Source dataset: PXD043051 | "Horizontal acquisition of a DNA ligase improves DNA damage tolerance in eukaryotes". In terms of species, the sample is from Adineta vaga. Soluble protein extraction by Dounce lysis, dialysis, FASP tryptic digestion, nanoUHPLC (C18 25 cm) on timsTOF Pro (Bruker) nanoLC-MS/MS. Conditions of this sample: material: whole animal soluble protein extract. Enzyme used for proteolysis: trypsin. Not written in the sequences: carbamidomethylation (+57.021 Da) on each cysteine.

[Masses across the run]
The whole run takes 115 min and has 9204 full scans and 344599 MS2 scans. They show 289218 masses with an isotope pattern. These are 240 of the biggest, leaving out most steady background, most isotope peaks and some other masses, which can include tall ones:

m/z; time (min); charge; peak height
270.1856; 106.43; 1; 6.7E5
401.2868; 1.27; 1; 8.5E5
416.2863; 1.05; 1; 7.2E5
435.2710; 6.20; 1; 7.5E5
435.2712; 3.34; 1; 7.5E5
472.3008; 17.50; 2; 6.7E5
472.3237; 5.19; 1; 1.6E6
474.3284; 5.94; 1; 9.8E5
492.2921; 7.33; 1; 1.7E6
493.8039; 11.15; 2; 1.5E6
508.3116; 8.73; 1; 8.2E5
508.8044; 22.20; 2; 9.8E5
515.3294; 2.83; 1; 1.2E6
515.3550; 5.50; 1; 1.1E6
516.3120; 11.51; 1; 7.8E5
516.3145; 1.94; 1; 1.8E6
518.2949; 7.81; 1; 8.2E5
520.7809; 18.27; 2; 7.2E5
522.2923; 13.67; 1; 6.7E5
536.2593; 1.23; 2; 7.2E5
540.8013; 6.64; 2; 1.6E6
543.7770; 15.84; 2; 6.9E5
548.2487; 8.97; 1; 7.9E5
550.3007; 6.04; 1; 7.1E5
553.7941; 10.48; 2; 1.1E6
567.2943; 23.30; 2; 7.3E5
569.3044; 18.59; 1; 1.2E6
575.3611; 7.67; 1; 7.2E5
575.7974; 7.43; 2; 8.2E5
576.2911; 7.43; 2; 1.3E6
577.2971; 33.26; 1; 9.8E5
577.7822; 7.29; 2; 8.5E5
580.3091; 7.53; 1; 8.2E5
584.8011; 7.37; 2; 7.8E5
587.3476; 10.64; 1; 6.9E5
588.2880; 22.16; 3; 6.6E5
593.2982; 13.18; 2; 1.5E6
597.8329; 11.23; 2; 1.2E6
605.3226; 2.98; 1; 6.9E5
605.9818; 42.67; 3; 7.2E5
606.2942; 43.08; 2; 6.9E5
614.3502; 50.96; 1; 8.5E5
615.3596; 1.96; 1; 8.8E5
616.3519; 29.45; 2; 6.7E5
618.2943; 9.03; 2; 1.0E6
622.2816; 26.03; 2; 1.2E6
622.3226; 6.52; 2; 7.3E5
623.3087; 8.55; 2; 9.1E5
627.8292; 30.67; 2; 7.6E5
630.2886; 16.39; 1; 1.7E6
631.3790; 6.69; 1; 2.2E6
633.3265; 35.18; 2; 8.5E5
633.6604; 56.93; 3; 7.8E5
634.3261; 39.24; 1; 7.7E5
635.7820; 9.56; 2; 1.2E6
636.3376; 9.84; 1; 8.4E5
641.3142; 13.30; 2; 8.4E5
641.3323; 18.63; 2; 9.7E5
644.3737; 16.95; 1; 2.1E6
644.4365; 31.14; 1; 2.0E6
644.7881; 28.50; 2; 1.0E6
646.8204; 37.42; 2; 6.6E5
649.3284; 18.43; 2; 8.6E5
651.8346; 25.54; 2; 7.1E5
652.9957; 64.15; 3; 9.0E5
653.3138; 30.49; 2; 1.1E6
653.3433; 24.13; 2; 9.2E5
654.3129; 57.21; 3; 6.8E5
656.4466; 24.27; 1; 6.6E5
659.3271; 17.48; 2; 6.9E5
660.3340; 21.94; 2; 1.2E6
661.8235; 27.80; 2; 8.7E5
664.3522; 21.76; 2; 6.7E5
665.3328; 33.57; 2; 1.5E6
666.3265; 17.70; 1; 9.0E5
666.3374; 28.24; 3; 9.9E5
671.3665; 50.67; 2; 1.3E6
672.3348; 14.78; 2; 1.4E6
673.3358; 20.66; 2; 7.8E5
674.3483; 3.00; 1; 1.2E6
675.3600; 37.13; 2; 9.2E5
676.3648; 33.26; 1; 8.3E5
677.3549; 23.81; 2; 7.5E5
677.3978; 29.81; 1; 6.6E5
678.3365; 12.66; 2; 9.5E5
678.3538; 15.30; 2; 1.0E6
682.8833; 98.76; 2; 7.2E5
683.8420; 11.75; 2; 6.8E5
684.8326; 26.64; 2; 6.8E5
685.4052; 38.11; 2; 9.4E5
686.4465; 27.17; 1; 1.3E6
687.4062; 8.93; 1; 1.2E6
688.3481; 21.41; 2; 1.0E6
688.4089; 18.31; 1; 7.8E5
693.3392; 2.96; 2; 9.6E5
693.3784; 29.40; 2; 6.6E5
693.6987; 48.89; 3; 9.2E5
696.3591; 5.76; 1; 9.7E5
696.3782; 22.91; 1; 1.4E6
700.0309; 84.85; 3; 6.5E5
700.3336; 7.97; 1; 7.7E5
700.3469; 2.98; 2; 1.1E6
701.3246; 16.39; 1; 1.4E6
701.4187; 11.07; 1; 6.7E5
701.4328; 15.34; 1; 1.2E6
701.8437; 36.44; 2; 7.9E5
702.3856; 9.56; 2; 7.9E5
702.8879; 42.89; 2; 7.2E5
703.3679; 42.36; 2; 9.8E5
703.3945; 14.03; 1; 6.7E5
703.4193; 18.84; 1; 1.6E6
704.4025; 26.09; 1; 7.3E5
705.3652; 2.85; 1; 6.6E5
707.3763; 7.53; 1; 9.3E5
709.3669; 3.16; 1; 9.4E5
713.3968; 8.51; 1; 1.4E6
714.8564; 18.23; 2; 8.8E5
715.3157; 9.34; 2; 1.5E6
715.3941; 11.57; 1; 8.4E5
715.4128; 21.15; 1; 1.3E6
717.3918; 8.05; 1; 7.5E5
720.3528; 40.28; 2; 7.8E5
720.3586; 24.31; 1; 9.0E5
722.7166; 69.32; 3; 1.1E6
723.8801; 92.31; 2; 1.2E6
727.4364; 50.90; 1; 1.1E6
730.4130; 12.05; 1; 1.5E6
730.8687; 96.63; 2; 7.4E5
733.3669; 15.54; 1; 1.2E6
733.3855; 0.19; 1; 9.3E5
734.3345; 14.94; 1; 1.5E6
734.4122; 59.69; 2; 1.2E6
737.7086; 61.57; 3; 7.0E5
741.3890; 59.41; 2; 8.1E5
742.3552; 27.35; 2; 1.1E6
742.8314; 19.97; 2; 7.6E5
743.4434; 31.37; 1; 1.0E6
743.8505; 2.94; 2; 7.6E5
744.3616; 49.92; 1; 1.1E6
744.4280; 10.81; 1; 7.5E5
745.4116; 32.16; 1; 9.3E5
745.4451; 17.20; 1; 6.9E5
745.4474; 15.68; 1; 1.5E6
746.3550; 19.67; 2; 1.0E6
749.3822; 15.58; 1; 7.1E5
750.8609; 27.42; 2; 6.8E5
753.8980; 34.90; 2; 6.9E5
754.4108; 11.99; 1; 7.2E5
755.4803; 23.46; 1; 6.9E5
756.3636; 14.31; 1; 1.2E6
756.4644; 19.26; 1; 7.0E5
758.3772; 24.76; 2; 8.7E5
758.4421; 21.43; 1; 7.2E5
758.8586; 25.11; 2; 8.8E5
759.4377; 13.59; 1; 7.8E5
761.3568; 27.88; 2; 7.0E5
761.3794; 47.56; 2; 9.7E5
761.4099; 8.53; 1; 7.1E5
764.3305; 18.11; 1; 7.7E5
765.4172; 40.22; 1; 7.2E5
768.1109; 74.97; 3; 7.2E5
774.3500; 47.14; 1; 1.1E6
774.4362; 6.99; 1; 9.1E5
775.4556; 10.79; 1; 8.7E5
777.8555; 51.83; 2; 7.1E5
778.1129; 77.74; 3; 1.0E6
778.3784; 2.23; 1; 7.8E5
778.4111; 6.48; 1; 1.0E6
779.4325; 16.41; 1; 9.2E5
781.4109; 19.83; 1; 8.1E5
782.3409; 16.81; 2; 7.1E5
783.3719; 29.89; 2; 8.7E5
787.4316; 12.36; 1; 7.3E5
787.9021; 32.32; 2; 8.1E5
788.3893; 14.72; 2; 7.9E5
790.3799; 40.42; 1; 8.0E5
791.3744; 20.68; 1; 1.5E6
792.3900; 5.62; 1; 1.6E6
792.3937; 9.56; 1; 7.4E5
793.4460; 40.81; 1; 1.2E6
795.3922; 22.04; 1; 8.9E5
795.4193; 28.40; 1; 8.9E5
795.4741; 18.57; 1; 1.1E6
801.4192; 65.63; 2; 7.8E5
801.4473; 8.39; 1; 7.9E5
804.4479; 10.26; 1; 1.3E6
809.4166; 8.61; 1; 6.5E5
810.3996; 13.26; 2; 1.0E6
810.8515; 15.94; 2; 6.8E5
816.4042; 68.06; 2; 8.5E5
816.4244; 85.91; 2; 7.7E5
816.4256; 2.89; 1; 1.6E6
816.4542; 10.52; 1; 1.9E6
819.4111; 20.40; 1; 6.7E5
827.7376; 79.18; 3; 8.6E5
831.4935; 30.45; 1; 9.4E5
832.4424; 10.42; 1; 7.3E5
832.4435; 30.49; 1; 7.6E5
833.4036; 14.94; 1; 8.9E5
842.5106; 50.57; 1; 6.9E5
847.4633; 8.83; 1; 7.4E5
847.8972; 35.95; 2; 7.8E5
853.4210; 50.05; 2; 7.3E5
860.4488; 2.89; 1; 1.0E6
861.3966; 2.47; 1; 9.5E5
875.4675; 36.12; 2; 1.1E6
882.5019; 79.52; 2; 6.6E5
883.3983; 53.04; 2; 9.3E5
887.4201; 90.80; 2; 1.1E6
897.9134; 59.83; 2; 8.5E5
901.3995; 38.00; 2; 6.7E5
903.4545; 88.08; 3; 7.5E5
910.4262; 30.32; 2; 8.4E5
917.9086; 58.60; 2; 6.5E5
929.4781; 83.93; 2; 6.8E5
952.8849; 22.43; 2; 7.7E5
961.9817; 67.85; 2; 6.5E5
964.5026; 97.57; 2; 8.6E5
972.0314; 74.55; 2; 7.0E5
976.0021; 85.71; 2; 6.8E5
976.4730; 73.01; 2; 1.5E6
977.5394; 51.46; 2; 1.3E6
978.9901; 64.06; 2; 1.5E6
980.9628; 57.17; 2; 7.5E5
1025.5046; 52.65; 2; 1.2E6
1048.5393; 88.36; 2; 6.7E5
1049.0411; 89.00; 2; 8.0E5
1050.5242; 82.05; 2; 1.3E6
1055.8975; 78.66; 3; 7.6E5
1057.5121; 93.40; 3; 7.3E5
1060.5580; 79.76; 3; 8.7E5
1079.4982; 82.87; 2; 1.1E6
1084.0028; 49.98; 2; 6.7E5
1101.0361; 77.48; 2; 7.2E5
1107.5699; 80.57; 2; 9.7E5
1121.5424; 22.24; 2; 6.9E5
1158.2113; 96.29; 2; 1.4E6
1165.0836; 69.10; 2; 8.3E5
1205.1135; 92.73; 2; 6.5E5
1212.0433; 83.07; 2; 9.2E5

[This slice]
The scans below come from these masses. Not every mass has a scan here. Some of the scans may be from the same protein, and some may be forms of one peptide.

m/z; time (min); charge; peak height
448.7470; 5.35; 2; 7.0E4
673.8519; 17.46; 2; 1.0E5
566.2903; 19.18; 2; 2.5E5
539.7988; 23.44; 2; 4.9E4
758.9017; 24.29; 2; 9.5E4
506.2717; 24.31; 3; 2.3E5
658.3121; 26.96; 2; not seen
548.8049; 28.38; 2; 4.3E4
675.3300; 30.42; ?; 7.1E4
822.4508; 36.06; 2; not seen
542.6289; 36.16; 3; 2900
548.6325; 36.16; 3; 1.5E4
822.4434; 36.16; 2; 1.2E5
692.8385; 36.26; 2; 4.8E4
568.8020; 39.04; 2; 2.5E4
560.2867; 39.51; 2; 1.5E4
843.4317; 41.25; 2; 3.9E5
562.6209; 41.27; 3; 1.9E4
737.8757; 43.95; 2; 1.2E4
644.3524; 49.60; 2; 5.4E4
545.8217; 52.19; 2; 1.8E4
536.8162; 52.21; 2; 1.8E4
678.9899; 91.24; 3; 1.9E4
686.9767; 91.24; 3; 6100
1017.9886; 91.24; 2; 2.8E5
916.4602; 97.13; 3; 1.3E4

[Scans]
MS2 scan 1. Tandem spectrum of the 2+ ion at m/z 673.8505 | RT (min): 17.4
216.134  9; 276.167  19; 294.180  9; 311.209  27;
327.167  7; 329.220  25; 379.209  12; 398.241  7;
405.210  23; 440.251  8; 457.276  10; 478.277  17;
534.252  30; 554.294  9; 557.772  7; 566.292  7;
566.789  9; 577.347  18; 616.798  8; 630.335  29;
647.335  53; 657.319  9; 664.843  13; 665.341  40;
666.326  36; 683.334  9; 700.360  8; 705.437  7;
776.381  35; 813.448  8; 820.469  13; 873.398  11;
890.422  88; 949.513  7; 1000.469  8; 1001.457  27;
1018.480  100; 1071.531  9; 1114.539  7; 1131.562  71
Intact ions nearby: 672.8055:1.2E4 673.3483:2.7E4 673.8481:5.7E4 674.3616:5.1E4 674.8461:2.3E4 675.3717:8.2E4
Interpreted peaks: 216.134 -> b(2)+, 276.167 -> y(2)+, 311.209 -> b(3)-H2O+, 329.220 -> b(3)+, 405.210 -> y(3)+, 440.251 -> b(4)-NH3+, 457.276 -> b(4)+, 534.252 -> y(4)+, 554.294 -> b(5)-NH3+, 557.772 -> y(9)-NH3++, 566.292 -> y(9)++, 566.789 -> y(9)++ 13C, 630.335 -> y(10)++, 647.335 -> y(5)+, 664.843 -> precursor-H2O++, 665.341 -> precursor-NH3++, 683.334 -> b(6)-NH3+, 700.360 -> b(6)+, 776.381 -> y(6)+, 813.448 -> b(7)+, 873.398 -> y(7)-NH3+, 890.422 -> y(7)+, 1000.469 -> y(8)-H2O+, 1001.457 -> y(8)-NH3+, 1018.480 -> y(8)+, 1071.531 -> b(9)+, 1114.539 -> y(9)-NH3+, 1131.562 -> y(9)+
Peptide matches:
* SKLQNELEETR | 0.99
Source protein: Paramyosin (EDS130_LOCUS15241, A0A815NJG4, Adineta ricciae)

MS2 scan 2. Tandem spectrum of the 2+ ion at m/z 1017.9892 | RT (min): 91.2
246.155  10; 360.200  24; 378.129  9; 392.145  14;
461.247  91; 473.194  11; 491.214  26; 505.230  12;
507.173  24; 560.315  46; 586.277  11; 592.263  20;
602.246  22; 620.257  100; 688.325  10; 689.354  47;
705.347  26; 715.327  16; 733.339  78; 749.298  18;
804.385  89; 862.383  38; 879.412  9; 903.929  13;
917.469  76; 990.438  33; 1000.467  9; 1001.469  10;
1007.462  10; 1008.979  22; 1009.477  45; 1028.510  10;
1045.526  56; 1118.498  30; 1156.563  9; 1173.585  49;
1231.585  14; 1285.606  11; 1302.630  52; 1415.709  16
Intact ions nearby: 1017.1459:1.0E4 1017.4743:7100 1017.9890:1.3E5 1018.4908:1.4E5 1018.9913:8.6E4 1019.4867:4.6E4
Interpreted peaks: none
Peptide matches: none found

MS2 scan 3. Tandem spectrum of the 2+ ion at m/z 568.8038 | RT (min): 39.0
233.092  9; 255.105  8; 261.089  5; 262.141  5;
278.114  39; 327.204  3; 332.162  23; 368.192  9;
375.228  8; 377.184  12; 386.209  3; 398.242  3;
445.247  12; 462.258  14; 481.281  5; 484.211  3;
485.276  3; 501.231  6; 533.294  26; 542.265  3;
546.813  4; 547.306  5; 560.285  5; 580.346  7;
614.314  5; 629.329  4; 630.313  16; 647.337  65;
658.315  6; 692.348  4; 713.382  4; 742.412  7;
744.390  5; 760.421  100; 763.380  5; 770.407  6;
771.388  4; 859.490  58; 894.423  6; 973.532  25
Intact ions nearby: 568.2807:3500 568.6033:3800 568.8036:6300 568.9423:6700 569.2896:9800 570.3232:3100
Interpreted peaks: 261.089 -> b(2)-NH3+, 262.141 -> y(2)+, 278.114 -> b(2)+, 327.204 -> int. NVL, 375.228 -> y(3)+, 377.184 -> b(3)+, 398.242 -> int. VLNA, 462.258 -> y(4)+, 533.294 -> y(5)+, 560.285 -> precursor-NH3++, 629.329 -> y(6)-H2O+, 630.313 -> y(6)-NH3+, 647.337 -> y(6)+, 658.315 -> b(6)-NH3+, 742.412 -> y(7)-H2O+, 760.421 -> y(7)+, 859.490 -> y(8)+, 973.532 -> y(9)+
Peptide matches:
* YNVLNASIDK | 0.99
Source protein: Paramyosin (EDS130_LOCUS15241, A0A815NJG4, Adineta ricciae)

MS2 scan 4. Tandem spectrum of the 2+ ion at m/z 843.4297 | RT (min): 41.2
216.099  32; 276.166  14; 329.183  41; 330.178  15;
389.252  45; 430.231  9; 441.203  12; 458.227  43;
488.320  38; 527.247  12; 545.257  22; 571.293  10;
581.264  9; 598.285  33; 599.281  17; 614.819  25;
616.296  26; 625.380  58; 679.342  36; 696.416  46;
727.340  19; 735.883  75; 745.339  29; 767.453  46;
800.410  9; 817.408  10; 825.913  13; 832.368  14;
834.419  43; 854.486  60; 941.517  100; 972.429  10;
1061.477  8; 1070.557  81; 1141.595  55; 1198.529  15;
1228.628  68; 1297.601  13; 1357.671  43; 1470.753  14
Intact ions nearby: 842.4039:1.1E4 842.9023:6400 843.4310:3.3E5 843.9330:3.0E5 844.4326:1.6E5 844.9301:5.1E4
Interpreted peaks: 216.099 -> b(2)+, 276.166 -> y(2)+, 329.183 -> b(3)+, 389.252 -> y(3)+, 430.231 -> a(4)+, 441.203 -> b(4)-NH3+, 458.227 -> b(4)+, 488.320 -> y(4)+, 527.247 -> b(5)-H2O+, 545.257 -> b(5)+, 598.285 -> b(6)-H2O+, 614.819 -> y(12)++, 616.296 -> b(6)+, 625.380 -> y(5)+, 679.342 -> y(13)++, 696.416 -> y(6)+, 735.883 -> y(14)++, 745.339 -> b(7)+, 767.453 -> y(7)+, 832.368 -> b(8)+, 834.419 -> precursor-H2O++, 854.486 -> y(8)+, 941.517 -> y(9)+, 972.429 -> b(10)-H2O+, 1061.477 -> b(11)+, 1070.557 -> y(10)+, 1141.595 -> y(11)+, 1198.529 -> b(12)+, 1228.628 -> y(12)+, 1297.601 -> b(13)+, 1357.671 -> y(13)+, 1470.753 -> y(14)+
Peptide matches:
* SQIESAESSAAHVLTR | 0.99
Source protein: Paramyosin (EDS130_LOCUS15241, A0A815NJG4, Adineta ricciae)

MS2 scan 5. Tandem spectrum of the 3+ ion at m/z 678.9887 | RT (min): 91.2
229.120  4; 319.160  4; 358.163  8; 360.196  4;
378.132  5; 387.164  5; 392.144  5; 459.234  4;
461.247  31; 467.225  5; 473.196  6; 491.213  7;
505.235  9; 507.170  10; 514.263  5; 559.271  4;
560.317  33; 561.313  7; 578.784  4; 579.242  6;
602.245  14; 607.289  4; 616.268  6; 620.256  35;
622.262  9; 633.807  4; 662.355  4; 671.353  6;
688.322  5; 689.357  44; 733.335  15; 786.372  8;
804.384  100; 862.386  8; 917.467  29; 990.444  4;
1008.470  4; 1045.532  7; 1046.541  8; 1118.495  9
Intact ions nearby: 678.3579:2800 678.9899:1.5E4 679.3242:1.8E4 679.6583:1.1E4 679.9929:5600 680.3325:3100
Interpreted peaks: none
Peptide matches: unassigned

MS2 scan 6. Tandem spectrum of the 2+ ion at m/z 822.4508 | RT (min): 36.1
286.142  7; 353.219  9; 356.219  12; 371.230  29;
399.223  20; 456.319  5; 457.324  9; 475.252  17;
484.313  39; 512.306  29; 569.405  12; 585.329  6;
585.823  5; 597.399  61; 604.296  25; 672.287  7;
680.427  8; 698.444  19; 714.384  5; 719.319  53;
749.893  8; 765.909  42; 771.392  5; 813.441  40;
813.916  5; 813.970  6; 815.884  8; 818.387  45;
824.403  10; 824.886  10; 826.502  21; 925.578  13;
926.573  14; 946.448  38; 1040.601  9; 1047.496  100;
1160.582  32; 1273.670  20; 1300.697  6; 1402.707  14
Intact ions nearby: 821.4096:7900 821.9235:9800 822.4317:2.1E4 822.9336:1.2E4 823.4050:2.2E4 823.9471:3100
Interpreted peaks: 353.219 -> b(3)-H2O+, 356.219 -> int. ELL, 371.230 -> b(3)+, 456.319 -> a(4)+, 475.252 -> y(4)+, 484.313 -> b(4)+, 569.405 -> a(5)+, 585.329 -> b(10)++, 597.399 -> b(5)+, 604.296 -> y(5)+, 680.427 -> b(6)-H2O+, 698.444 -> b(6)+, 719.319 -> y(6)+, 765.909 -> y(13)++, 813.441 -> precursor-H2O++, 818.387 -> y(7)+, 826.502 -> b(7)+, 925.578 -> b(8)+, 926.573 -> b(8)+ 13C, 946.448 -> y(8)+, 1040.601 -> b(9)+, 1047.496 -> y(9)+, 1160.582 -> y(10)+, 1273.670 -> y(11)+, 1402.707 -> y(12)+
Peptide matches:
* IKELLTQVDEEQAK | 0.99
Source protein: Paramyosin (EDS130_LOCUS15241, A0A815NJG4, Adineta ricciae)

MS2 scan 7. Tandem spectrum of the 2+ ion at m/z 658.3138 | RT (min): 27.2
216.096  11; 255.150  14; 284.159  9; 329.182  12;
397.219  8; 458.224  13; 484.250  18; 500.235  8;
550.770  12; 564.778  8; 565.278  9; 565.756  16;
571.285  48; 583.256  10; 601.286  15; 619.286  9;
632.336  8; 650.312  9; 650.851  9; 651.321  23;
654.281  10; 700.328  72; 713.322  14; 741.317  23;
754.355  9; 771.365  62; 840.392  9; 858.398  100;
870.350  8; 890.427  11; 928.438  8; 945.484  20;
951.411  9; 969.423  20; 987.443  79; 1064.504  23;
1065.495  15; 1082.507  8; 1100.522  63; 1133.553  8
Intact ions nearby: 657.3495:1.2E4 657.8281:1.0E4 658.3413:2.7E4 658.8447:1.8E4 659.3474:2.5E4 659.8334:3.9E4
Compared with scan 4, the neutral mass is about 370.23 Da lighter. Shared peaks include scan 4's b(2)+, b(3)+ and b(4)+. Moved by the same mass: that scan's y(5)+ to 255.150 (y(2)+ here), y(7)+ to 397.219 (y(4)+ here), y(8)+ to 484.250 (y(5)+ here), y(9)+ to 571.285 (y(6)+ here), y(10)+ to 700.328 (y(7)+ here).
Interpreted peaks: 216.096 -> b(2)+, 255.150 -> y(2)+, 329.182 -> b(3)+, 397.219 -> y(4)+, 458.224 -> b(4)+, 484.250 -> y(5)+, 550.770 -> y(11)++, 571.285 -> y(6)+, 700.328 -> y(7)+, 771.365 -> y(8)+, 840.392 -> y(9)-H2O+, 858.398 -> y(9)+, 969.423 -> y(10)-H2O+, 987.443 -> y(10)+, 1082.507 -> y(11)-H2O+, 1100.522 -> y(11)+
Peptide matches:
* SQIESAESSAAHV | 0.99
Source protein: Paramyosin (EDS130_LOCUS15241, A0A815NJG4, Adineta ricciae)

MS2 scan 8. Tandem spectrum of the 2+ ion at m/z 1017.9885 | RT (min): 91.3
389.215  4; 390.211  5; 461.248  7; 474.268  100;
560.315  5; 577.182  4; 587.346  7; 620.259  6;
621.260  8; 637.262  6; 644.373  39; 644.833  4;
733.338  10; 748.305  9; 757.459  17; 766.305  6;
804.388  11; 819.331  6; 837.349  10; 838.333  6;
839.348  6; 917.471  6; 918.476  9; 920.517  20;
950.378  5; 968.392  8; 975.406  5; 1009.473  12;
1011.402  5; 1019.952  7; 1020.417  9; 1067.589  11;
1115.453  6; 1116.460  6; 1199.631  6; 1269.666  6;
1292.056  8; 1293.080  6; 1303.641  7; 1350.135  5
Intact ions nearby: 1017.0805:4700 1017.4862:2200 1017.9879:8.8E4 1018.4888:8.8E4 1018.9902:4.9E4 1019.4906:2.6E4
Interpreted peaks: none
Peptide matches: not identified

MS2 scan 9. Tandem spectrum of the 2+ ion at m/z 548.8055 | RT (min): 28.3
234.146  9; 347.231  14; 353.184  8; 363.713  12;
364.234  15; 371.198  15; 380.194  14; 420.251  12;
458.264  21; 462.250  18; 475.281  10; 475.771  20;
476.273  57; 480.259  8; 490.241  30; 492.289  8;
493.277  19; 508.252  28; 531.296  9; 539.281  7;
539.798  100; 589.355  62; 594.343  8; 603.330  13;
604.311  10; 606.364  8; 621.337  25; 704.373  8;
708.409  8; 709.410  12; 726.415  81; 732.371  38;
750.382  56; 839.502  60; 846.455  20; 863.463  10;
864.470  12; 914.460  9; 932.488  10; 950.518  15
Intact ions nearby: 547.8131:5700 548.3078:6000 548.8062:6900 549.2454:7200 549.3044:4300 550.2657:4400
Interpreted peaks: 347.231 -> y(3)+, 353.184 -> b(3)-H2O+, 363.713 -> y(6)++, 364.234 -> int. IHI, 371.198 -> b(3)+, 380.194 -> int. HIE, 420.251 -> y(7)++, 458.264 -> y(4)-H2O+, 475.281 -> y(8)-H2O++, 475.771 -> y(8)-NH3++, 476.273 -> y(4)+, 480.259 -> a(4)+, 490.241 -> b(4)-H2O+, 493.277 -> int. IHIE, 508.252 -> b(4)+, 539.798 -> precursor-H2O++, 589.355 -> y(5)+, 603.330 -> b(5)-H2O+, 604.311 -> b(5)-NH3+, 621.337 -> b(5)+, 708.409 -> y(6)-H2O+, 726.415 -> y(6)+, 732.371 -> b(6)-H2O+, 750.382 -> b(6)+, 839.502 -> y(7)+, 932.488 -> b(8)-H2O+
Peptide matches:
* EQIHIEVTK | 0.98
Source protein: Paramyosin (EDS130_LOCUS15241, A0A815NJG4, Adineta ricciae)

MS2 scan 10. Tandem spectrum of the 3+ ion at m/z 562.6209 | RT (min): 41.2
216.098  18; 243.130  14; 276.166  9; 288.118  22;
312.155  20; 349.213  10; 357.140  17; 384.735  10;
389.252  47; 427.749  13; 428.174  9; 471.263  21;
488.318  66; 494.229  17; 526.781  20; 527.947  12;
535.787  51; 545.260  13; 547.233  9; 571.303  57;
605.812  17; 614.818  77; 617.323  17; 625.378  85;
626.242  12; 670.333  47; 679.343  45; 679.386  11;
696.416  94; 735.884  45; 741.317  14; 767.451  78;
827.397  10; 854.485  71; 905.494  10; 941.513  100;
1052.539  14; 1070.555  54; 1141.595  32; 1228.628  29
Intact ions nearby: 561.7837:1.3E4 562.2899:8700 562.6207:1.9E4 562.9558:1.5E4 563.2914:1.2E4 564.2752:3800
The same neutral mass as scan 4, at another charge and at about the same time. The peaks in common include scan 4's y(8)+, y(9)+, y(10)+, y(11)+, y(12)+, y(12)++, y(13)++ and y(14)++.
Interpreted peaks: 216.098 -> b(2)+, 276.166 -> y(2)+, 288.118 -> int. ESA, 312.155 -> b(3)-NH3+, 389.252 -> y(3)+, 427.749 -> y(8)++, 471.263 -> y(9)++, 488.318 -> y(4)+, 526.781 -> y(10)-H2O++, 535.787 -> y(10)++, 545.260 -> b(5)+, 571.303 -> y(11)++, 605.812 -> y(12)-H2O++, 614.818 -> y(12)++, 625.378 -> y(5)+, 670.333 -> y(13)-H2O++, 679.343 -> y(13)++, 679.386 -> y(6)-NH3+, 696.416 -> y(6)+, 735.884 -> y(14)++, 767.451 -> y(7)+, 854.485 -> y(8)+, 941.513 -> y(9)+, 1052.539 -> y(10)-H2O+, 1070.555 -> y(10)+, 1141.595 -> y(11)+, 1228.628 -> y(12)+
Peptide matches:
* SQIESAESSAAHVLTR | 0.99
Source protein: Paramyosin (EDS130_LOCUS15241, A0A815NJG4, Adineta ricciae)

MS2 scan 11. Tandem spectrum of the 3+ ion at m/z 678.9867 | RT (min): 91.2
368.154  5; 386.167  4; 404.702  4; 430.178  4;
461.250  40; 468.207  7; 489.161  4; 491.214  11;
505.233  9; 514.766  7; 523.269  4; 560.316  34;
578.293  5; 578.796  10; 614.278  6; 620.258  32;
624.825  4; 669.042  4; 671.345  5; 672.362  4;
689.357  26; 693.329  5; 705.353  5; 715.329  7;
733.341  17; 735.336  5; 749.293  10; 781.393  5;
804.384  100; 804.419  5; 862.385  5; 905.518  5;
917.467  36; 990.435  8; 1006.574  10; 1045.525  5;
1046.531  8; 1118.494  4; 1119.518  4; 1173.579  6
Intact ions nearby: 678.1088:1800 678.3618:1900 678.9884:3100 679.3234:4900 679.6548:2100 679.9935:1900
Interpreted peaks: none
Peptide matches: unidentified

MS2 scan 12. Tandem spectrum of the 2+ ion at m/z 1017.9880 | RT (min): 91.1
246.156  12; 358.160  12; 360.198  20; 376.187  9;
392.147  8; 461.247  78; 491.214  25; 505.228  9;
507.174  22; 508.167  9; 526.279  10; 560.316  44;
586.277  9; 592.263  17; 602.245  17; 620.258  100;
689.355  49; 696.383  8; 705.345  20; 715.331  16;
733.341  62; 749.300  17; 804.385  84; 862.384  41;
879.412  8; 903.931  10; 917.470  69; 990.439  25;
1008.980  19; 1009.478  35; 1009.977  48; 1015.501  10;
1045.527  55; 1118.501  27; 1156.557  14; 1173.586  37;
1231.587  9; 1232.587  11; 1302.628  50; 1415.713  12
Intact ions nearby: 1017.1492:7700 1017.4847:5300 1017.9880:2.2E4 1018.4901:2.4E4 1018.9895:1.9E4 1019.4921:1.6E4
Interpreted peaks: none
Peptide matches: unassigned

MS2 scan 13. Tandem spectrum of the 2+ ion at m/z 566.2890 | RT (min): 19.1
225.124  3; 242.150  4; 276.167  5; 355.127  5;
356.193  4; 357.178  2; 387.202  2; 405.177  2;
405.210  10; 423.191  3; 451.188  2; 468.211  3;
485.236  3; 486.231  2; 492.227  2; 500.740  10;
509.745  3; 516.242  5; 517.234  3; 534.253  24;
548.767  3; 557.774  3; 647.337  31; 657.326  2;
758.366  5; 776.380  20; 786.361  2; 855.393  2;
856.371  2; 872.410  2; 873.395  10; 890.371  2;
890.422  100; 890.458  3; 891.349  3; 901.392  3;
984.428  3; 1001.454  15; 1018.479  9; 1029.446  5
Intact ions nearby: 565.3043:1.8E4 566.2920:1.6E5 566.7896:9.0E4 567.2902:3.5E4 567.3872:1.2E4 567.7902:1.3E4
Against scan 1, this peptide measures about 215.12 Da lighter. Shared peaks include that scan's y(2)+, y(3)+, y(4)+, y(5)+, y(6)+, y(7)+ and y(8)+. Shifted by that mass: scan 1's b(4)+ to 242.150 (b(2)+ here), b(6)+ to 485.236 (b(4)+ here).
Interpreted peaks: 225.124 -> b(2)-NH3+, 242.150 -> b(2)+, 276.167 -> y(2)+, 356.193 -> b(3)+, 357.178 -> int. NEL, 387.202 -> y(3)-H2O+, 405.210 -> y(3)+, 468.211 -> b(4)-NH3+, 485.236 -> b(4)+, 500.740 -> y(8)-H2O++, 509.745 -> y(8)++, 516.242 -> y(4)-H2O+, 534.253 -> y(4)+, 557.774 -> precursor-NH3++, 647.337 -> y(5)+, 758.366 -> y(6)-H2O+, 776.380 -> y(6)+, 872.410 -> y(7)-H2O+, 873.395 -> y(7)-NH3+, 890.422 -> y(7)+, 1001.454 -> y(8)-NH3+, 1018.479 -> y(8)+
Peptide matches:
* LQNELEETR | 0.99
Source protein: Paramyosin (EDS130_LOCUS15241, A0A815NJG4, Adineta ricciae)

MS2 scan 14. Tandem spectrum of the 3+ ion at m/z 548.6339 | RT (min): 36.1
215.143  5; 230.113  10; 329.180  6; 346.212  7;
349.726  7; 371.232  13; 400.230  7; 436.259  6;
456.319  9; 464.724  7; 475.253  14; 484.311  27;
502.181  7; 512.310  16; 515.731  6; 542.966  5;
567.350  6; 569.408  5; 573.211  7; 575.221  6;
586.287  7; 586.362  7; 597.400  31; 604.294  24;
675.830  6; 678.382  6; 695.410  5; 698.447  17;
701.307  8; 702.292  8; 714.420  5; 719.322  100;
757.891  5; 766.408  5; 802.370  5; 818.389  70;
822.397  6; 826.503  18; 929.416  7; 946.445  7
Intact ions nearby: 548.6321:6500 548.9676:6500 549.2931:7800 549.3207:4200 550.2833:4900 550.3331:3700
The same neutral mass as scan 6, in a different charge state and at about the same time. Recurring here: that scan's b(5)+, b(6)+, b(7)+, y(4)+, y(5)+, y(6)+, y(7)+ and y(8)+.
Interpreted peaks: 230.113 -> int. TQ, 329.180 -> y(3)-NH3+, 346.212 -> y(3)+, 349.726 -> b(6)++, 371.232 -> b(3)+, 456.319 -> a(4)+, 464.724 -> y(8)-H2O++, 475.253 -> y(4)+, 484.311 -> b(4)+, 502.181 -> int. DEEQ, 515.731 -> y(9)-NH3++, 542.966 -> precursor-NH3+++, 586.287 -> y(5)-H2O+, 597.400 -> b(5)+, 604.294 -> y(5)+, 698.447 -> b(6)+, 701.307 -> y(6)-H2O+, 702.292 -> y(6)-NH3+, 719.322 -> y(6)+, 818.389 -> y(7)+, 826.503 -> b(7)+, 929.416 -> y(8)-NH3+, 946.445 -> y(8)+
Peptide matches:
* IKELLTQVDEEQAK | 0.99
Source protein: Paramyosin (EDS130_LOCUS15241, A0A815NJG4, Adineta ricciae)

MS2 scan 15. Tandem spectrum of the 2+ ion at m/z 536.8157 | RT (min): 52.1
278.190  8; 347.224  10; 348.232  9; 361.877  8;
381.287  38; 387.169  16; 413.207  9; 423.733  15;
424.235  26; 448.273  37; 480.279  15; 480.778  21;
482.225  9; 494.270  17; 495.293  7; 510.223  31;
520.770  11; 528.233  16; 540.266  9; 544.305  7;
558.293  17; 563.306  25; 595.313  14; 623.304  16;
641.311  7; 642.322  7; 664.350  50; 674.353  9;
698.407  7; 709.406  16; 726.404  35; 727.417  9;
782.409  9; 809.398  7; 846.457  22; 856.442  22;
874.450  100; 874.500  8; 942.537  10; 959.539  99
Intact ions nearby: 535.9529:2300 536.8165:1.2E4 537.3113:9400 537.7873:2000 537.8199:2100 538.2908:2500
Interpreted peaks: 278.190 -> b(3)-H2O+, 347.224 -> y(3)+, 423.733 -> y(8)++, 448.273 -> y(4)+, 480.279 -> y(9)++, 563.306 -> y(5)+, 664.350 -> y(6)+, 698.407 -> a(7)+, 726.404 -> b(7)+, 846.457 -> y(8)+, 959.539 -> y(9)+
Peptide matches:
* ILS[Dehydrated]LTDTLSK | 0.90
Source protein: Paramyosin (EDS130_LOCUS15241, A0A815NJG4, Adineta ricciae)

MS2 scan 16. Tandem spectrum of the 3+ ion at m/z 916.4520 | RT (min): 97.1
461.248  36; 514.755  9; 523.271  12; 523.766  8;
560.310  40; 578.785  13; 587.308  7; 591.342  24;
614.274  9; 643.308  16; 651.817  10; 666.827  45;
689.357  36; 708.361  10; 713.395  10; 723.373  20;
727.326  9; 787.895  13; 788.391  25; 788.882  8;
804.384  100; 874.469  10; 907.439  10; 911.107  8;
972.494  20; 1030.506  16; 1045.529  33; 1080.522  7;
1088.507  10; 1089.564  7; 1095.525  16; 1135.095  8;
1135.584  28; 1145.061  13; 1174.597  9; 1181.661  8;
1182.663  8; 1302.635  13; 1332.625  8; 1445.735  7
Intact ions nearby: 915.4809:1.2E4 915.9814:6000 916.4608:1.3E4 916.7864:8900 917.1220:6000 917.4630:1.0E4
Interpreted peaks: none
Peptide matches: unidentified

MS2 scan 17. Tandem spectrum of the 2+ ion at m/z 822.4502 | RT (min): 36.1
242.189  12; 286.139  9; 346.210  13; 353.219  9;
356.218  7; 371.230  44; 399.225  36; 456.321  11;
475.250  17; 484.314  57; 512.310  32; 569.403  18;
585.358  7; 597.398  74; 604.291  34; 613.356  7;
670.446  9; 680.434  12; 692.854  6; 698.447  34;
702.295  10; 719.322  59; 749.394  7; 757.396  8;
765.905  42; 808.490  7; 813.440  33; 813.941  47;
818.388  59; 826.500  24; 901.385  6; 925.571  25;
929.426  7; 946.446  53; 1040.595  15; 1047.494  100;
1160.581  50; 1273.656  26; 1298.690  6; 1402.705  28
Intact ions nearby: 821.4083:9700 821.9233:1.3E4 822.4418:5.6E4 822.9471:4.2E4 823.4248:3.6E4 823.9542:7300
Same precursor as scan 6 and at about the same time. Recurring here: scan 6's y(6)+, y(7)+, y(8)+, y(9)+, y(10)+, y(11)+, y(12)+ and y(13)++.
Interpreted peaks: 242.189 -> b(2)+, 346.210 -> y(3)+, 353.219 -> b(3)-H2O+, 356.218 -> int. ELL, 371.230 -> b(3)+, 456.321 -> a(4)+, 475.250 -> y(4)+, 484.314 -> b(4)+, 569.403 -> a(5)+, 597.398 -> b(5)+, 604.291 -> y(5)+, 670.446 -> a(6)+, 680.434 -> b(6)-H2O+, 692.854 -> y(12)-H2O++, 698.447 -> b(6)+, 702.295 -> y(6)-NH3+, 719.322 -> y(6)+, 749.394 -> b(13)++, 757.396 -> y(13)-NH3++, 765.905 -> y(13)++, 808.490 -> b(7)-H2O+, 813.440 -> precursor-H2O++, 813.941 -> precursor-NH3++, 818.388 -> y(7)+, 826.500 -> b(7)+, 925.571 -> b(8)+, 929.426 -> y(8)-NH3+, 946.446 -> y(8)+, 1040.595 -> b(9)+, 1047.494 -> y(9)+, 1160.581 -> y(10)+, 1273.656 -> y(11)+, 1298.690 -> b(11)+, 1402.705 -> y(12)+
Peptide matches:
* IKELLTQVDEEQAK | 0.99
Source protein: Paramyosin (EDS130_LOCUS15241, A0A815NJG4, Adineta ricciae)

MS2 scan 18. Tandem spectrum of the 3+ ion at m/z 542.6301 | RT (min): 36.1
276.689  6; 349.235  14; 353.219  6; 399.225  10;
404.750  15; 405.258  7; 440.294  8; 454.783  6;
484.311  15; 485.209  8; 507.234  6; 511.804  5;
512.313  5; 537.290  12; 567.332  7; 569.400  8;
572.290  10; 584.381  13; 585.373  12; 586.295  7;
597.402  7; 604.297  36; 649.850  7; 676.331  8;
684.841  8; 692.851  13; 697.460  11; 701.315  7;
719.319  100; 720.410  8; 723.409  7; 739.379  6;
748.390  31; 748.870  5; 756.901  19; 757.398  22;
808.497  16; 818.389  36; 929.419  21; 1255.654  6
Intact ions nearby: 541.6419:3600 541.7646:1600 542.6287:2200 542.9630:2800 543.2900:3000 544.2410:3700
Against scan 14, this peptide measures about 18.01 Da lighter. Shared peaks include scan 14's b(4)+, b(5)+, y(5)+, y(6)+ and y(7)+. Moved by the same mass: that scan's b(7)+ to 808.497.
Interpreted peaks: 353.219 -> b(3)-H2O+, 404.750 -> b(7)++, 484.311 -> b(4)+, 511.804 -> b(9)++, 569.400 -> a(5)+, 597.402 -> b(5)+, 604.297 -> y(5)+, 692.851 -> y(12)++, 701.315 -> y(6)-H2O+, 719.319 -> y(6)+, 748.390 -> y(13)-NH3++, 756.901 -> y(13)++, 757.398 -> y(13)++ 13C, 808.497 -> b(7)+, 818.389 -> y(7)+, 929.419 -> y(8)-NH3+, 1255.654 -> y(11)+
Peptide matches:
* IKELLT[Dehydrated]QVDEEQAK | 0.90
Source protein: Paramyosin (EDS130_LOCUS15241, A0A815NJG4, Adineta ricciae)

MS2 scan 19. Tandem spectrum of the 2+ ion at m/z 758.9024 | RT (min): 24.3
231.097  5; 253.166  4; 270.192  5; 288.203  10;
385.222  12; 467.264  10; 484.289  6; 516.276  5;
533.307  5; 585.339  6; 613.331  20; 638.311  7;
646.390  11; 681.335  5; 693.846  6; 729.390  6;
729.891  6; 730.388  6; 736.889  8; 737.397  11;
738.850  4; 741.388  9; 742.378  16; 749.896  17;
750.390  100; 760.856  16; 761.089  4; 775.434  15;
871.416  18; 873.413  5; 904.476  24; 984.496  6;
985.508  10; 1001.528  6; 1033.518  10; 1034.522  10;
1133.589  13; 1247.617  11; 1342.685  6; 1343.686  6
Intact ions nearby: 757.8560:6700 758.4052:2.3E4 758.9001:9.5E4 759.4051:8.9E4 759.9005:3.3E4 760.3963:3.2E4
Interpreted peaks: 231.097 -> int. TE, 253.166 -> b(2)-NH3+, 270.192 -> b(2)+, 385.222 -> b(3)+, 516.276 -> y(4)-NH3+, 533.307 -> y(4)+, 646.390 -> y(5)+, 693.846 -> y(11)-NH3++, 742.378 -> b(6)+, 749.896 -> precursor-H2O++, 750.390 -> precursor-NH3++, 775.434 -> y(6)+, 871.416 -> b(7)+, 984.496 -> b(8)+, 1247.617 -> y(10)+, 1342.685 -> b(11)+, 1343.686 -> b(11)+ 13C
Peptide matches:
* LRDIEDELKTER | 0.80
* LRDIDEELKTER | 0.15
The peaks leave doubt about the order of one residue pair.
Source protein: Paramyosin (EDS130_LOCUS15241, A0A815NJG4, Adineta ricciae), if the peptide is right

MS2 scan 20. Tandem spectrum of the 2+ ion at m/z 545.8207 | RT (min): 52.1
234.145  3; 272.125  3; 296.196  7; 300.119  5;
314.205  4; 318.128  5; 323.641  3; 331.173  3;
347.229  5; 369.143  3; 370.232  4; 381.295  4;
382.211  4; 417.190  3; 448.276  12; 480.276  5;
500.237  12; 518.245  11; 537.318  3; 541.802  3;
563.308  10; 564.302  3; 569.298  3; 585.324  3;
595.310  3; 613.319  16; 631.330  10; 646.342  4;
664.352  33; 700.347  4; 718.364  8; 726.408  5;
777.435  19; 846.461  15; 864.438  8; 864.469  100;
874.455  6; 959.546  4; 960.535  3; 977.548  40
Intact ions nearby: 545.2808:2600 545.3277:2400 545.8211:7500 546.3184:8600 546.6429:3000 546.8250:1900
Compared with scan 15, the neutral mass is about 18.01 Da heavier. The peaks in common include scan 15's y(3)+, y(4)+, y(5)+ and y(6)+. Moved by the same mass: scan 15's y(8)+ to 864.469, y(9)+ to 977.548.
Interpreted peaks: 234.145 -> y(2)+, 296.196 -> b(3)-H2O+, 300.119 -> int. TDT-H2O, 314.205 -> b(3)+, 318.128 -> int. TDT, 347.229 -> y(3)+, 448.276 -> y(4)+, 480.276 -> y(9)-H2O++, 563.308 -> y(5)+, 646.342 -> y(6)-H2O+, 664.352 -> y(6)+, 726.408 -> b(7)-H2O+, 777.435 -> y(7)+, 846.461 -> y(8)-H2O+, 864.469 -> y(8)+, 959.546 -> y(9)-H2O+, 977.548 -> y(9)+
Peptide matches:
* ILSLTDTLSK | 0.99
Source protein: Paramyosin (EDS130_LOCUS15241, A0A815NJG4, Adineta ricciae)

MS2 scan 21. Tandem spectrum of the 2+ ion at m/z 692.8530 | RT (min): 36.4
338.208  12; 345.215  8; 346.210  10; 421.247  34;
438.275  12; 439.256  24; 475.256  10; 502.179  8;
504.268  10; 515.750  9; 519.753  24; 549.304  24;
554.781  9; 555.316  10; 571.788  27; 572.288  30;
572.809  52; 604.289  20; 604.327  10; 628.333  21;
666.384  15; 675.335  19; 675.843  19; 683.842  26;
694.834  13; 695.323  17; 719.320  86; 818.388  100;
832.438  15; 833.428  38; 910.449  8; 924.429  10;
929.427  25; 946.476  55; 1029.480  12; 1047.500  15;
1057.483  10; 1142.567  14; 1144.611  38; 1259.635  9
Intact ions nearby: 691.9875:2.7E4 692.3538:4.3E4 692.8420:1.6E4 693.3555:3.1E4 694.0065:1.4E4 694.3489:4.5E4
Interpreted peaks: 338.208 -> b(3)+, 346.210 -> y(3)+, 421.247 -> b(4)-H2O+, 439.256 -> b(4)+, 475.256 -> y(4)+, 502.179 -> int. DEEQ, 549.304 -> b(5)-H2O+, 571.788 -> y(10)-H2O++, 572.288 -> y(10)-NH3++, 604.289 -> y(5)+, 628.333 -> y(11)-H2O++, 666.384 -> b(6)+, 683.842 -> precursor-H2O++, 719.320 -> y(6)+, 818.388 -> y(7)+, 910.449 -> b(8)+, 929.427 -> y(8)-NH3+, 1029.480 -> y(9)-H2O+, 1047.500 -> y(9)+, 1142.567 -> y(10)-H2O+
Peptide matches:
* [Glu->pyro-Glu]-ELLTQVDEEQAK | 0.40
Source protein: Paramyosin (EDS130_LOCUS15241, A0A815NJG4, Adineta ricciae), if the peptide is right

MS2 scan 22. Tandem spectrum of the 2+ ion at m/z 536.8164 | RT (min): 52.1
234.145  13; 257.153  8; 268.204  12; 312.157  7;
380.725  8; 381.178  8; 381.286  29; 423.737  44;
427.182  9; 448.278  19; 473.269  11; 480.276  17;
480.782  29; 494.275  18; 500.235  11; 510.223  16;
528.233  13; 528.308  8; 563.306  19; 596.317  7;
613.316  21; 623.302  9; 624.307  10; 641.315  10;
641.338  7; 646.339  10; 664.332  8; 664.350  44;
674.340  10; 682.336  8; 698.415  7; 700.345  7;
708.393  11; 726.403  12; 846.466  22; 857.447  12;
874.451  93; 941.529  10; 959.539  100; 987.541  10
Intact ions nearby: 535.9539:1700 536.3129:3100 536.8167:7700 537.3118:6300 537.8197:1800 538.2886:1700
The same precursor as scan 15 and at about the same time. The peaks in common include that scan's b(7)+, y(4)+, y(5)+, y(6)+, y(8)+, y(8)++, y(9)+ and y(9)++.
Interpreted peaks: 234.145 -> y(2)+, 268.204 -> a(3)+, 423.737 -> y(8)++, 448.278 -> y(4)+, 480.276 -> y(9)++, 528.308 -> precursor-NH3++, 563.306 -> y(5)+, 646.339 -> y(6)-H2O+, 664.350 -> y(6)+, 698.415 -> a(7)+, 708.393 -> b(7)-H2O+, 726.403 -> b(7)+, 846.466 -> y(8)+, 941.529 -> y(9)-H2O+, 959.539 -> y(9)+
Peptide matches:
* ILS[Dehydrated]LTDTLSK | 0.85
Source protein: Paramyosin (EDS130_LOCUS15241, A0A815NJG4, Adineta ricciae)

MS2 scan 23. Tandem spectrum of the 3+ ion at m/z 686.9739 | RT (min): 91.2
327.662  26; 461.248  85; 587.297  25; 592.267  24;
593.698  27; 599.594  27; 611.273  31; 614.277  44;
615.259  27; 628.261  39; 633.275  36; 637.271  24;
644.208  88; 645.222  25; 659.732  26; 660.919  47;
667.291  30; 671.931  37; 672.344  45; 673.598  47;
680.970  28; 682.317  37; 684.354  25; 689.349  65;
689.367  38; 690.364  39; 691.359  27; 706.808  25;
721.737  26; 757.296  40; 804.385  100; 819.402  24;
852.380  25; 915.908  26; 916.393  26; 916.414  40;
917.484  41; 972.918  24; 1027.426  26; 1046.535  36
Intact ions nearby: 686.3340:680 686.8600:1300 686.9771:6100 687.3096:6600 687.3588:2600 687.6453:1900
Interpreted peaks: 461.248 -> y(4)+, 587.297 -> y(10)++, 644.208 -> b(5)+, 672.344 -> y(6)-NH3+, 680.970 -> precursor-H2O+++, 689.349 -> y(6)+, 804.385 -> y(7)+, 915.908 -> y(15)++, 916.414 -> y(15)++ 13C, 917.484 -> y(8)+
Peptide matches:
* LDFDDIEQQLDEVTNAR with a potassium ion in place of a proton (+37.956 Da); the site is not settled | 0.40
Source protein: Paramyosin (EDS130_LOCUS15241, A0A815NJG4, Adineta ricciae), if the peptide is right

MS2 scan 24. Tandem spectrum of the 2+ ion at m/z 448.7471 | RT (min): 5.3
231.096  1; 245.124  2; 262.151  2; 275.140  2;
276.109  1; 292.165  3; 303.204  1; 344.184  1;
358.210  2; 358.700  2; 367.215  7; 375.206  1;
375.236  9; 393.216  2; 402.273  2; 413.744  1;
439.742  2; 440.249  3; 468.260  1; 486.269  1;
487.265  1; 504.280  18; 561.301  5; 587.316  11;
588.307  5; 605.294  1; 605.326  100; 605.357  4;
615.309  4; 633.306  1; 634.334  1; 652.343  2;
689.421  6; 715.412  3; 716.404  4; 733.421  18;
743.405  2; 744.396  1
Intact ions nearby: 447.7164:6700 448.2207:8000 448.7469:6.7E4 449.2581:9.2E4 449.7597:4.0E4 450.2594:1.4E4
Interpreted peaks: 231.096 -> int. TE, 245.124 -> y(2)-NH3+, 262.151 -> y(2)+, 275.140 -> b(2)-NH3+, 292.165 -> b(2)+, 344.184 -> int. TEL, 358.210 -> y(3)-NH3+, 358.700 -> y(6)-NH3++, 367.215 -> y(6)++, 375.206 -> b(3)-H2O+, 375.236 -> y(3)+, 393.216 -> b(3)+, 439.742 -> precursor-H2O++, 486.269 -> y(4)-H2O+, 504.280 -> y(4)+, 587.316 -> y(5)-H2O+, 588.307 -> y(5)-NH3+, 605.326 -> y(5)+, 715.412 -> y(6)-H2O+, 716.404 -> y(6)-NH3+, 733.421 -> y(6)+
Peptide matches:
* YKTELSR | 0.99
Source protein: Paramyosin (EDS130_LOCUS15241, A0A815NJG4, Adineta ricciae)
Probable second peptide in the scan: AHSSIVGVK [z=2] - 303.204 -> y(3)+, 402.273 -> y(4)+, 652.343 -> b(7)+, 689.421 -> y(7)+

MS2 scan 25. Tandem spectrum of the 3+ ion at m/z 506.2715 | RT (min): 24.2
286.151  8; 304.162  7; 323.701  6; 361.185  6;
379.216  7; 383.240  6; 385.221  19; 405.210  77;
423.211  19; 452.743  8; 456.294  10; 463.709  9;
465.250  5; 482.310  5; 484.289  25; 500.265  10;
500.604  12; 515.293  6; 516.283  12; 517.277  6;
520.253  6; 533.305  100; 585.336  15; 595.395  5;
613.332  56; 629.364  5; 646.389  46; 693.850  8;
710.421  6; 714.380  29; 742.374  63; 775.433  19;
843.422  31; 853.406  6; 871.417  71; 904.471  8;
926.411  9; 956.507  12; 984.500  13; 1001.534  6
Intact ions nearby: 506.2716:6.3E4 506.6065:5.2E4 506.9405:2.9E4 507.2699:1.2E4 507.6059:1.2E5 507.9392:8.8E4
Interpreted peaks: 286.151 -> y(2)-H2O+, 304.162 -> y(2)+, 323.701 -> y(5)++, 379.216 -> y(6)-H2O++, 385.221 -> b(3)+, 405.210 -> y(3)+, 500.265 -> precursor-H2O+++, 500.604 -> precursor-H2O+++ 13C, 515.293 -> y(4)-H2O+, 516.283 -> y(4)-NH3+, 533.305 -> y(4)+, 629.364 -> y(5)-NH3+, 646.389 -> y(5)+, 693.850 -> y(11)-NH3++, 714.380 -> a(6)+, 742.374 -> b(6)+, 775.433 -> y(6)+, 843.422 -> a(7)+, 853.406 -> b(7)-H2O+, 871.417 -> b(7)+, 956.507 -> a(8)+, 984.500 -> b(8)+
Peptide matches:
* LRDIEDELKTER | 0.60
* LRDIDEELKTER | 0.35
The peaks leave doubt about the order of one residue pair.
Source protein: Paramyosin (EDS130_LOCUS15241, A0A815NJG4, Adineta ricciae), if the peptide is right

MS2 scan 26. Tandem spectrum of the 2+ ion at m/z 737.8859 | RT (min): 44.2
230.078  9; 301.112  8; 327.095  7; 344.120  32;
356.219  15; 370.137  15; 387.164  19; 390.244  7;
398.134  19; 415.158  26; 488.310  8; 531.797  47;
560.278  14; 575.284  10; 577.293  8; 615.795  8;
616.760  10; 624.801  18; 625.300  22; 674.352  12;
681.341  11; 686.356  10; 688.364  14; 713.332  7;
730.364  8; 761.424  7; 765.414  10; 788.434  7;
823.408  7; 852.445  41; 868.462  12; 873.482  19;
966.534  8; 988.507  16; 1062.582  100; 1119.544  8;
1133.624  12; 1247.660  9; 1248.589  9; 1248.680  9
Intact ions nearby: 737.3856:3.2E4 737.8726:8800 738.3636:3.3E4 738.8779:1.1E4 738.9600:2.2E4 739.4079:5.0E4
Interpreted peaks: 356.219 -> b(3)+, 560.278 -> y(10)++, 615.795 -> y(11)-H2O++, 624.801 -> y(11)++, 625.300 -> y(11)++ 13C, 681.341 -> y(12)++, 688.364 -> y(6)+, 868.462 -> b(8)-H2O+, 873.482 -> y(8)+, 988.507 -> y(9)+, 1119.544 -> y(10)+, 1248.589 -> y(11)+
Peptide matches:
* LIEMN[Deamidated]GKVDDAIR | 0.99
Source protein: Paramyosin (EDS130_LOCUS15241, A0A815NJG4, Adineta ricciae)

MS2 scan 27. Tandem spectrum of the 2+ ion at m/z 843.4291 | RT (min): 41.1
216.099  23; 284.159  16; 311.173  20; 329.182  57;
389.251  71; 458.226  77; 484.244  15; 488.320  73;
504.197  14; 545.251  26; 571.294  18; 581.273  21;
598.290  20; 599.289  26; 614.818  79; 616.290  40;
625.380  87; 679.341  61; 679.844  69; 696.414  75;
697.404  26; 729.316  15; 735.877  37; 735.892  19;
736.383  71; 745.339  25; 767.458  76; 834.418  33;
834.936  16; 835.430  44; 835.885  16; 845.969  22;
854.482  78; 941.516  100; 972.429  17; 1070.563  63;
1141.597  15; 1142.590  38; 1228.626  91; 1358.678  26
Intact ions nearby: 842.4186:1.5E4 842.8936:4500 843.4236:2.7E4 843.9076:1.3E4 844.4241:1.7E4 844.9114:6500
Same precursor as scan 4 and at about the same time. Recurring here: that scan's y(8)+, y(9)+, y(10)+, y(11)+, y(12)+, y(12)++, y(13)++ and y(14)++.
Interpreted peaks: 216.099 -> b(2)+, 311.173 -> b(3)-H2O+, 329.182 -> b(3)+, 389.251 -> y(3)+, 458.226 -> b(4)+, 488.320 -> y(4)+, 545.251 -> b(5)+, 571.294 -> y(11)++, 598.290 -> b(6)-H2O+, 614.818 -> y(12)++, 616.290 -> b(6)+, 625.380 -> y(5)+, 679.341 -> y(13)++, 679.844 -> y(13)++ 13C, 696.414 -> y(6)+, 735.877 -> y(14)++, 745.339 -> b(7)+, 767.458 -> y(7)+, 834.418 -> precursor-H2O++, 854.482 -> y(8)+, 941.516 -> y(9)+, 972.429 -> b(10)-H2O+, 1070.563 -> y(10)+, 1141.597 -> y(11)+, 1228.626 -> y(12)+
Peptide matches:
* SQIESAESSAAHVLTR | 0.99
Source protein: Paramyosin (EDS130_LOCUS15241, A0A815NJG4, Adineta ricciae)

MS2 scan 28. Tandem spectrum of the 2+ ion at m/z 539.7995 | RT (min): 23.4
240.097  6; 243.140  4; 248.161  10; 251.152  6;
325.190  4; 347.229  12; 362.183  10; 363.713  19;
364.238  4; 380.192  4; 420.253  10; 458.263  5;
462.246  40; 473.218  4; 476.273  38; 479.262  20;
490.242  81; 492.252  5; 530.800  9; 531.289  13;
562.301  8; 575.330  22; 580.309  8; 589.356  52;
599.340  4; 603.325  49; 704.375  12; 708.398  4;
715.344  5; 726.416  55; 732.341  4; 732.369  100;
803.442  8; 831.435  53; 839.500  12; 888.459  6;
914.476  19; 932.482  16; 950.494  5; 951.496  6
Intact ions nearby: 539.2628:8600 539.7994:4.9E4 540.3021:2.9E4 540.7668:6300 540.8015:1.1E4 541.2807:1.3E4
Against scan 9, the neutral mass is about 18.01 Da lighter. Shared peaks include scan 9's y(3)+, y(4)+, y(5)+, y(6)+, y(6)++, y(7)+ and y(7)++. Moved by the same mass: that scan's b(4)+ to 490.242, b(5)+ to 603.325, b(6)+ to 732.369.
Interpreted peaks: 240.097 -> b(2)+, 248.161 -> y(2)+, 251.152 -> int. IH, 325.190 -> a(3)+, 347.229 -> y(3)+, 362.183 -> int. HIE-H2O, 363.713 -> y(6)++, 364.238 -> int. IHI, 380.192 -> int. HIE, 420.253 -> y(7)++, 458.263 -> y(4)-H2O+, 462.246 -> a(4)+, 473.218 -> b(4)-NH3+, 476.273 -> y(4)+, 479.262 -> int. HIEV, 490.242 -> b(4)+, 531.289 -> precursor-NH3++, 575.330 -> a(5)+, 589.356 -> y(5)+, 603.325 -> b(5)+, 704.375 -> a(6)+, 708.398 -> y(6)-H2O+, 715.344 -> b(6)-NH3+, 726.416 -> y(6)+, 732.369 -> b(6)+, 803.442 -> a(7)+, 831.435 -> b(7)+, 839.500 -> y(7)+, 914.476 -> b(8)-H2O+, 932.482 -> b(8)+
Peptide matches:
* [Glu->pyro-Glu]-EQIHIEVTK | 0.75
Source protein: Paramyosin (EDS130_LOCUS15241, A0A815NJG4, Adineta ricciae), if the peptide is right

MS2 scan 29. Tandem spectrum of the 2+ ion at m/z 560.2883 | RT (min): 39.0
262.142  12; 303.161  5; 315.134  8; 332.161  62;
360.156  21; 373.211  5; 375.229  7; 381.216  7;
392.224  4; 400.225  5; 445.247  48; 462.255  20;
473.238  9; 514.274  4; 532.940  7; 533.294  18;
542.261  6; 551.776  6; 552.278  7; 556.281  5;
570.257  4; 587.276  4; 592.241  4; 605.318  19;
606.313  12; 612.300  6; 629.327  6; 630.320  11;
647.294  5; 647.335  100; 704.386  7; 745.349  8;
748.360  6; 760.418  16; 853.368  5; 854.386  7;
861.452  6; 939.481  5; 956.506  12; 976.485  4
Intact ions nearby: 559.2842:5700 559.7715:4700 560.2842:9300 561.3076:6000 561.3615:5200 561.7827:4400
Relative to scan 3, the neutral mass is about 17.03 Da lighter. Shared peaks include that scan's y(2)+, y(3)+, y(4)+, y(5)+, y(6)+ and y(7)+. Moved by the same mass: scan 3's b(3)+ to 360.156, y(9)+ to 956.506.
Interpreted peaks: 262.142 -> y(2)+, 332.161 -> a(3)+, 360.156 -> b(3)+, 375.229 -> y(3)+, 445.247 -> a(4)+, 462.255 -> y(4)+, 473.238 -> b(4)+, 533.294 -> y(5)+, 551.776 -> precursor-NH3++, 552.278 -> precursor-NH3++ 13C, 570.257 -> b(5)-NH3+, 587.276 -> b(5)+, 629.327 -> y(6)-H2O+, 630.320 -> y(6)-NH3+, 647.335 -> y(6)+, 745.349 -> b(7)+, 760.418 -> y(7)+, 939.481 -> y(9)-NH3+, 956.506 -> y(9)+
Peptide matches:
* YN[Ammonia-loss]VLNASIDK | 0.75
Source protein: Paramyosin (EDS130_LOCUS15241, A0A815NJG4, Adineta ricciae), if the peptide is right

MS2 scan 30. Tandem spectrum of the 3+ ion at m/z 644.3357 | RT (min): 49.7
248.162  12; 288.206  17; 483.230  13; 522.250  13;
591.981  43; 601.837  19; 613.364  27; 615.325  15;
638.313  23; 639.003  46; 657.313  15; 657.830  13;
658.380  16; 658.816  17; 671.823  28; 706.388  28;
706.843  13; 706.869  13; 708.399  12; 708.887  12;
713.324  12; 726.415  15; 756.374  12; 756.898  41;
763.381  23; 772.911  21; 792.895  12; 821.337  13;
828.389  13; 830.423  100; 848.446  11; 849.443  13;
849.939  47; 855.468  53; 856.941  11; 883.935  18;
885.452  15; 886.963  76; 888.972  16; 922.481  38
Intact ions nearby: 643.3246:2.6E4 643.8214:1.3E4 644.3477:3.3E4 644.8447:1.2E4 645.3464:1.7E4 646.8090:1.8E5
Interpreted peaks: 248.162 -> y(2)+, 615.325 -> y(15)+++, 671.823 -> b(11)++, 708.399 -> y(11)++, 726.415 -> y(6)+, 772.911 -> y(12)++, 792.895 -> b(13)++, 830.423 -> y(13)++, 883.935 -> b(15)-H2O++, 886.963 -> y(14)++, 922.481 -> y(15)++
Peptide matches:
* SAIDEYREQIHIEVTK | 0.99
Source protein: Paramyosin (EDS130_LOCUS15241, A0A815NJG4, Adineta ricciae)

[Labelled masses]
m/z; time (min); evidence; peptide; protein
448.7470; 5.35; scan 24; YKTELSR; Paramyosin (A0A815NJG4)
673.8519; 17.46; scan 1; SKLQNELEETR; Paramyosin (A0A815NJG4)
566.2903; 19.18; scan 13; LQNELEETR; Paramyosin (A0A815NJG4)
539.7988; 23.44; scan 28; [Glu->pyro-Glu]-EQIHIEVTK (uncertain); Paramyosin (A0A815NJG4), if the peptide is right
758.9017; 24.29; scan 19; LRDIEDELKTER (uncertain); Paramyosin (A0A815NJG4), if the peptide is right
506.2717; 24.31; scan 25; LRDIEDELKTER (uncertain); Paramyosin (A0A815NJG4), if the peptide is right
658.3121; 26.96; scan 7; SQIESAESSAAHV; Paramyosin (A0A815NJG4)
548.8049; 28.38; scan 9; EQIHIEVTK; Paramyosin (A0A815NJG4)
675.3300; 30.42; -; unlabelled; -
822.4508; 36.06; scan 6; IKELLTQVDEEQAK; Paramyosin (A0A815NJG4)
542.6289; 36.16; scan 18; IKELLT[Dehydrated]QVDEEQAK; Paramyosin (A0A815NJG4)
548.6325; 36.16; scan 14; IKELLTQVDEEQAK; Paramyosin (A0A815NJG4)
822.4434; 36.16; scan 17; IKELLTQVDEEQAK; Paramyosin (A0A815NJG4)
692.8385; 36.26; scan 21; [Glu->pyro-Glu]-ELLTQVDEEQAK (only a guess); Paramyosin (A0A815NJG4), if the peptide is right
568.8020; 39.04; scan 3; YNVLNASIDK; Paramyosin (A0A815NJG4)
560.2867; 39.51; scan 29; YN[Ammonia-loss]VLNASIDK (uncertain); Paramyosin (A0A815NJG4), if the peptide is right
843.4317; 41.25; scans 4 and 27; SQIESAESSAAHVLTR; Paramyosin (A0A815NJG4)
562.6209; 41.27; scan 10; SQIESAESSAAHVLTR; Paramyosin (A0A815NJG4)
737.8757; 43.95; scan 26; LIEMN[Deamidated]GKVDDAIR; Paramyosin (A0A815NJG4)
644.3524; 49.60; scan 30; SAIDEYREQIHIEVTK; Paramyosin (A0A815NJG4)
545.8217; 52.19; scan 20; ILSLTDTLSK; Paramyosin (A0A815NJG4)
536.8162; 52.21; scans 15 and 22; ILS[Dehydrated]LTDTLSK; Paramyosin (A0A815NJG4)
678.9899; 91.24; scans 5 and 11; unlabelled; -
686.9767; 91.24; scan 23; LDFDDIEQQLDEVTNAR with a potassium ion in place of a proton (+37.956 Da) (unlocalised) (only a guess); Paramyosin (A0A815NJG4), if the peptide is right
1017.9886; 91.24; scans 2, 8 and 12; unlabelled; -
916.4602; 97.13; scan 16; unlabelled; -

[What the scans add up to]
- Scans 1, 3, 4, 6, 7, 9, 10, 13, 14, 15, 17, 18, 20, 22, 24, 26, 27 and 30: 11 peptides of Paramyosin (EDS130_LOCUS15241, A0A815NJG4, Adineta ricciae). These scans cover residues 151-163, 437-462, 503-509, 512-522, 743-766 and 776-791 of its 824 residues. Scans 19, 21, 23, 25, 28 and 29 may belong here too.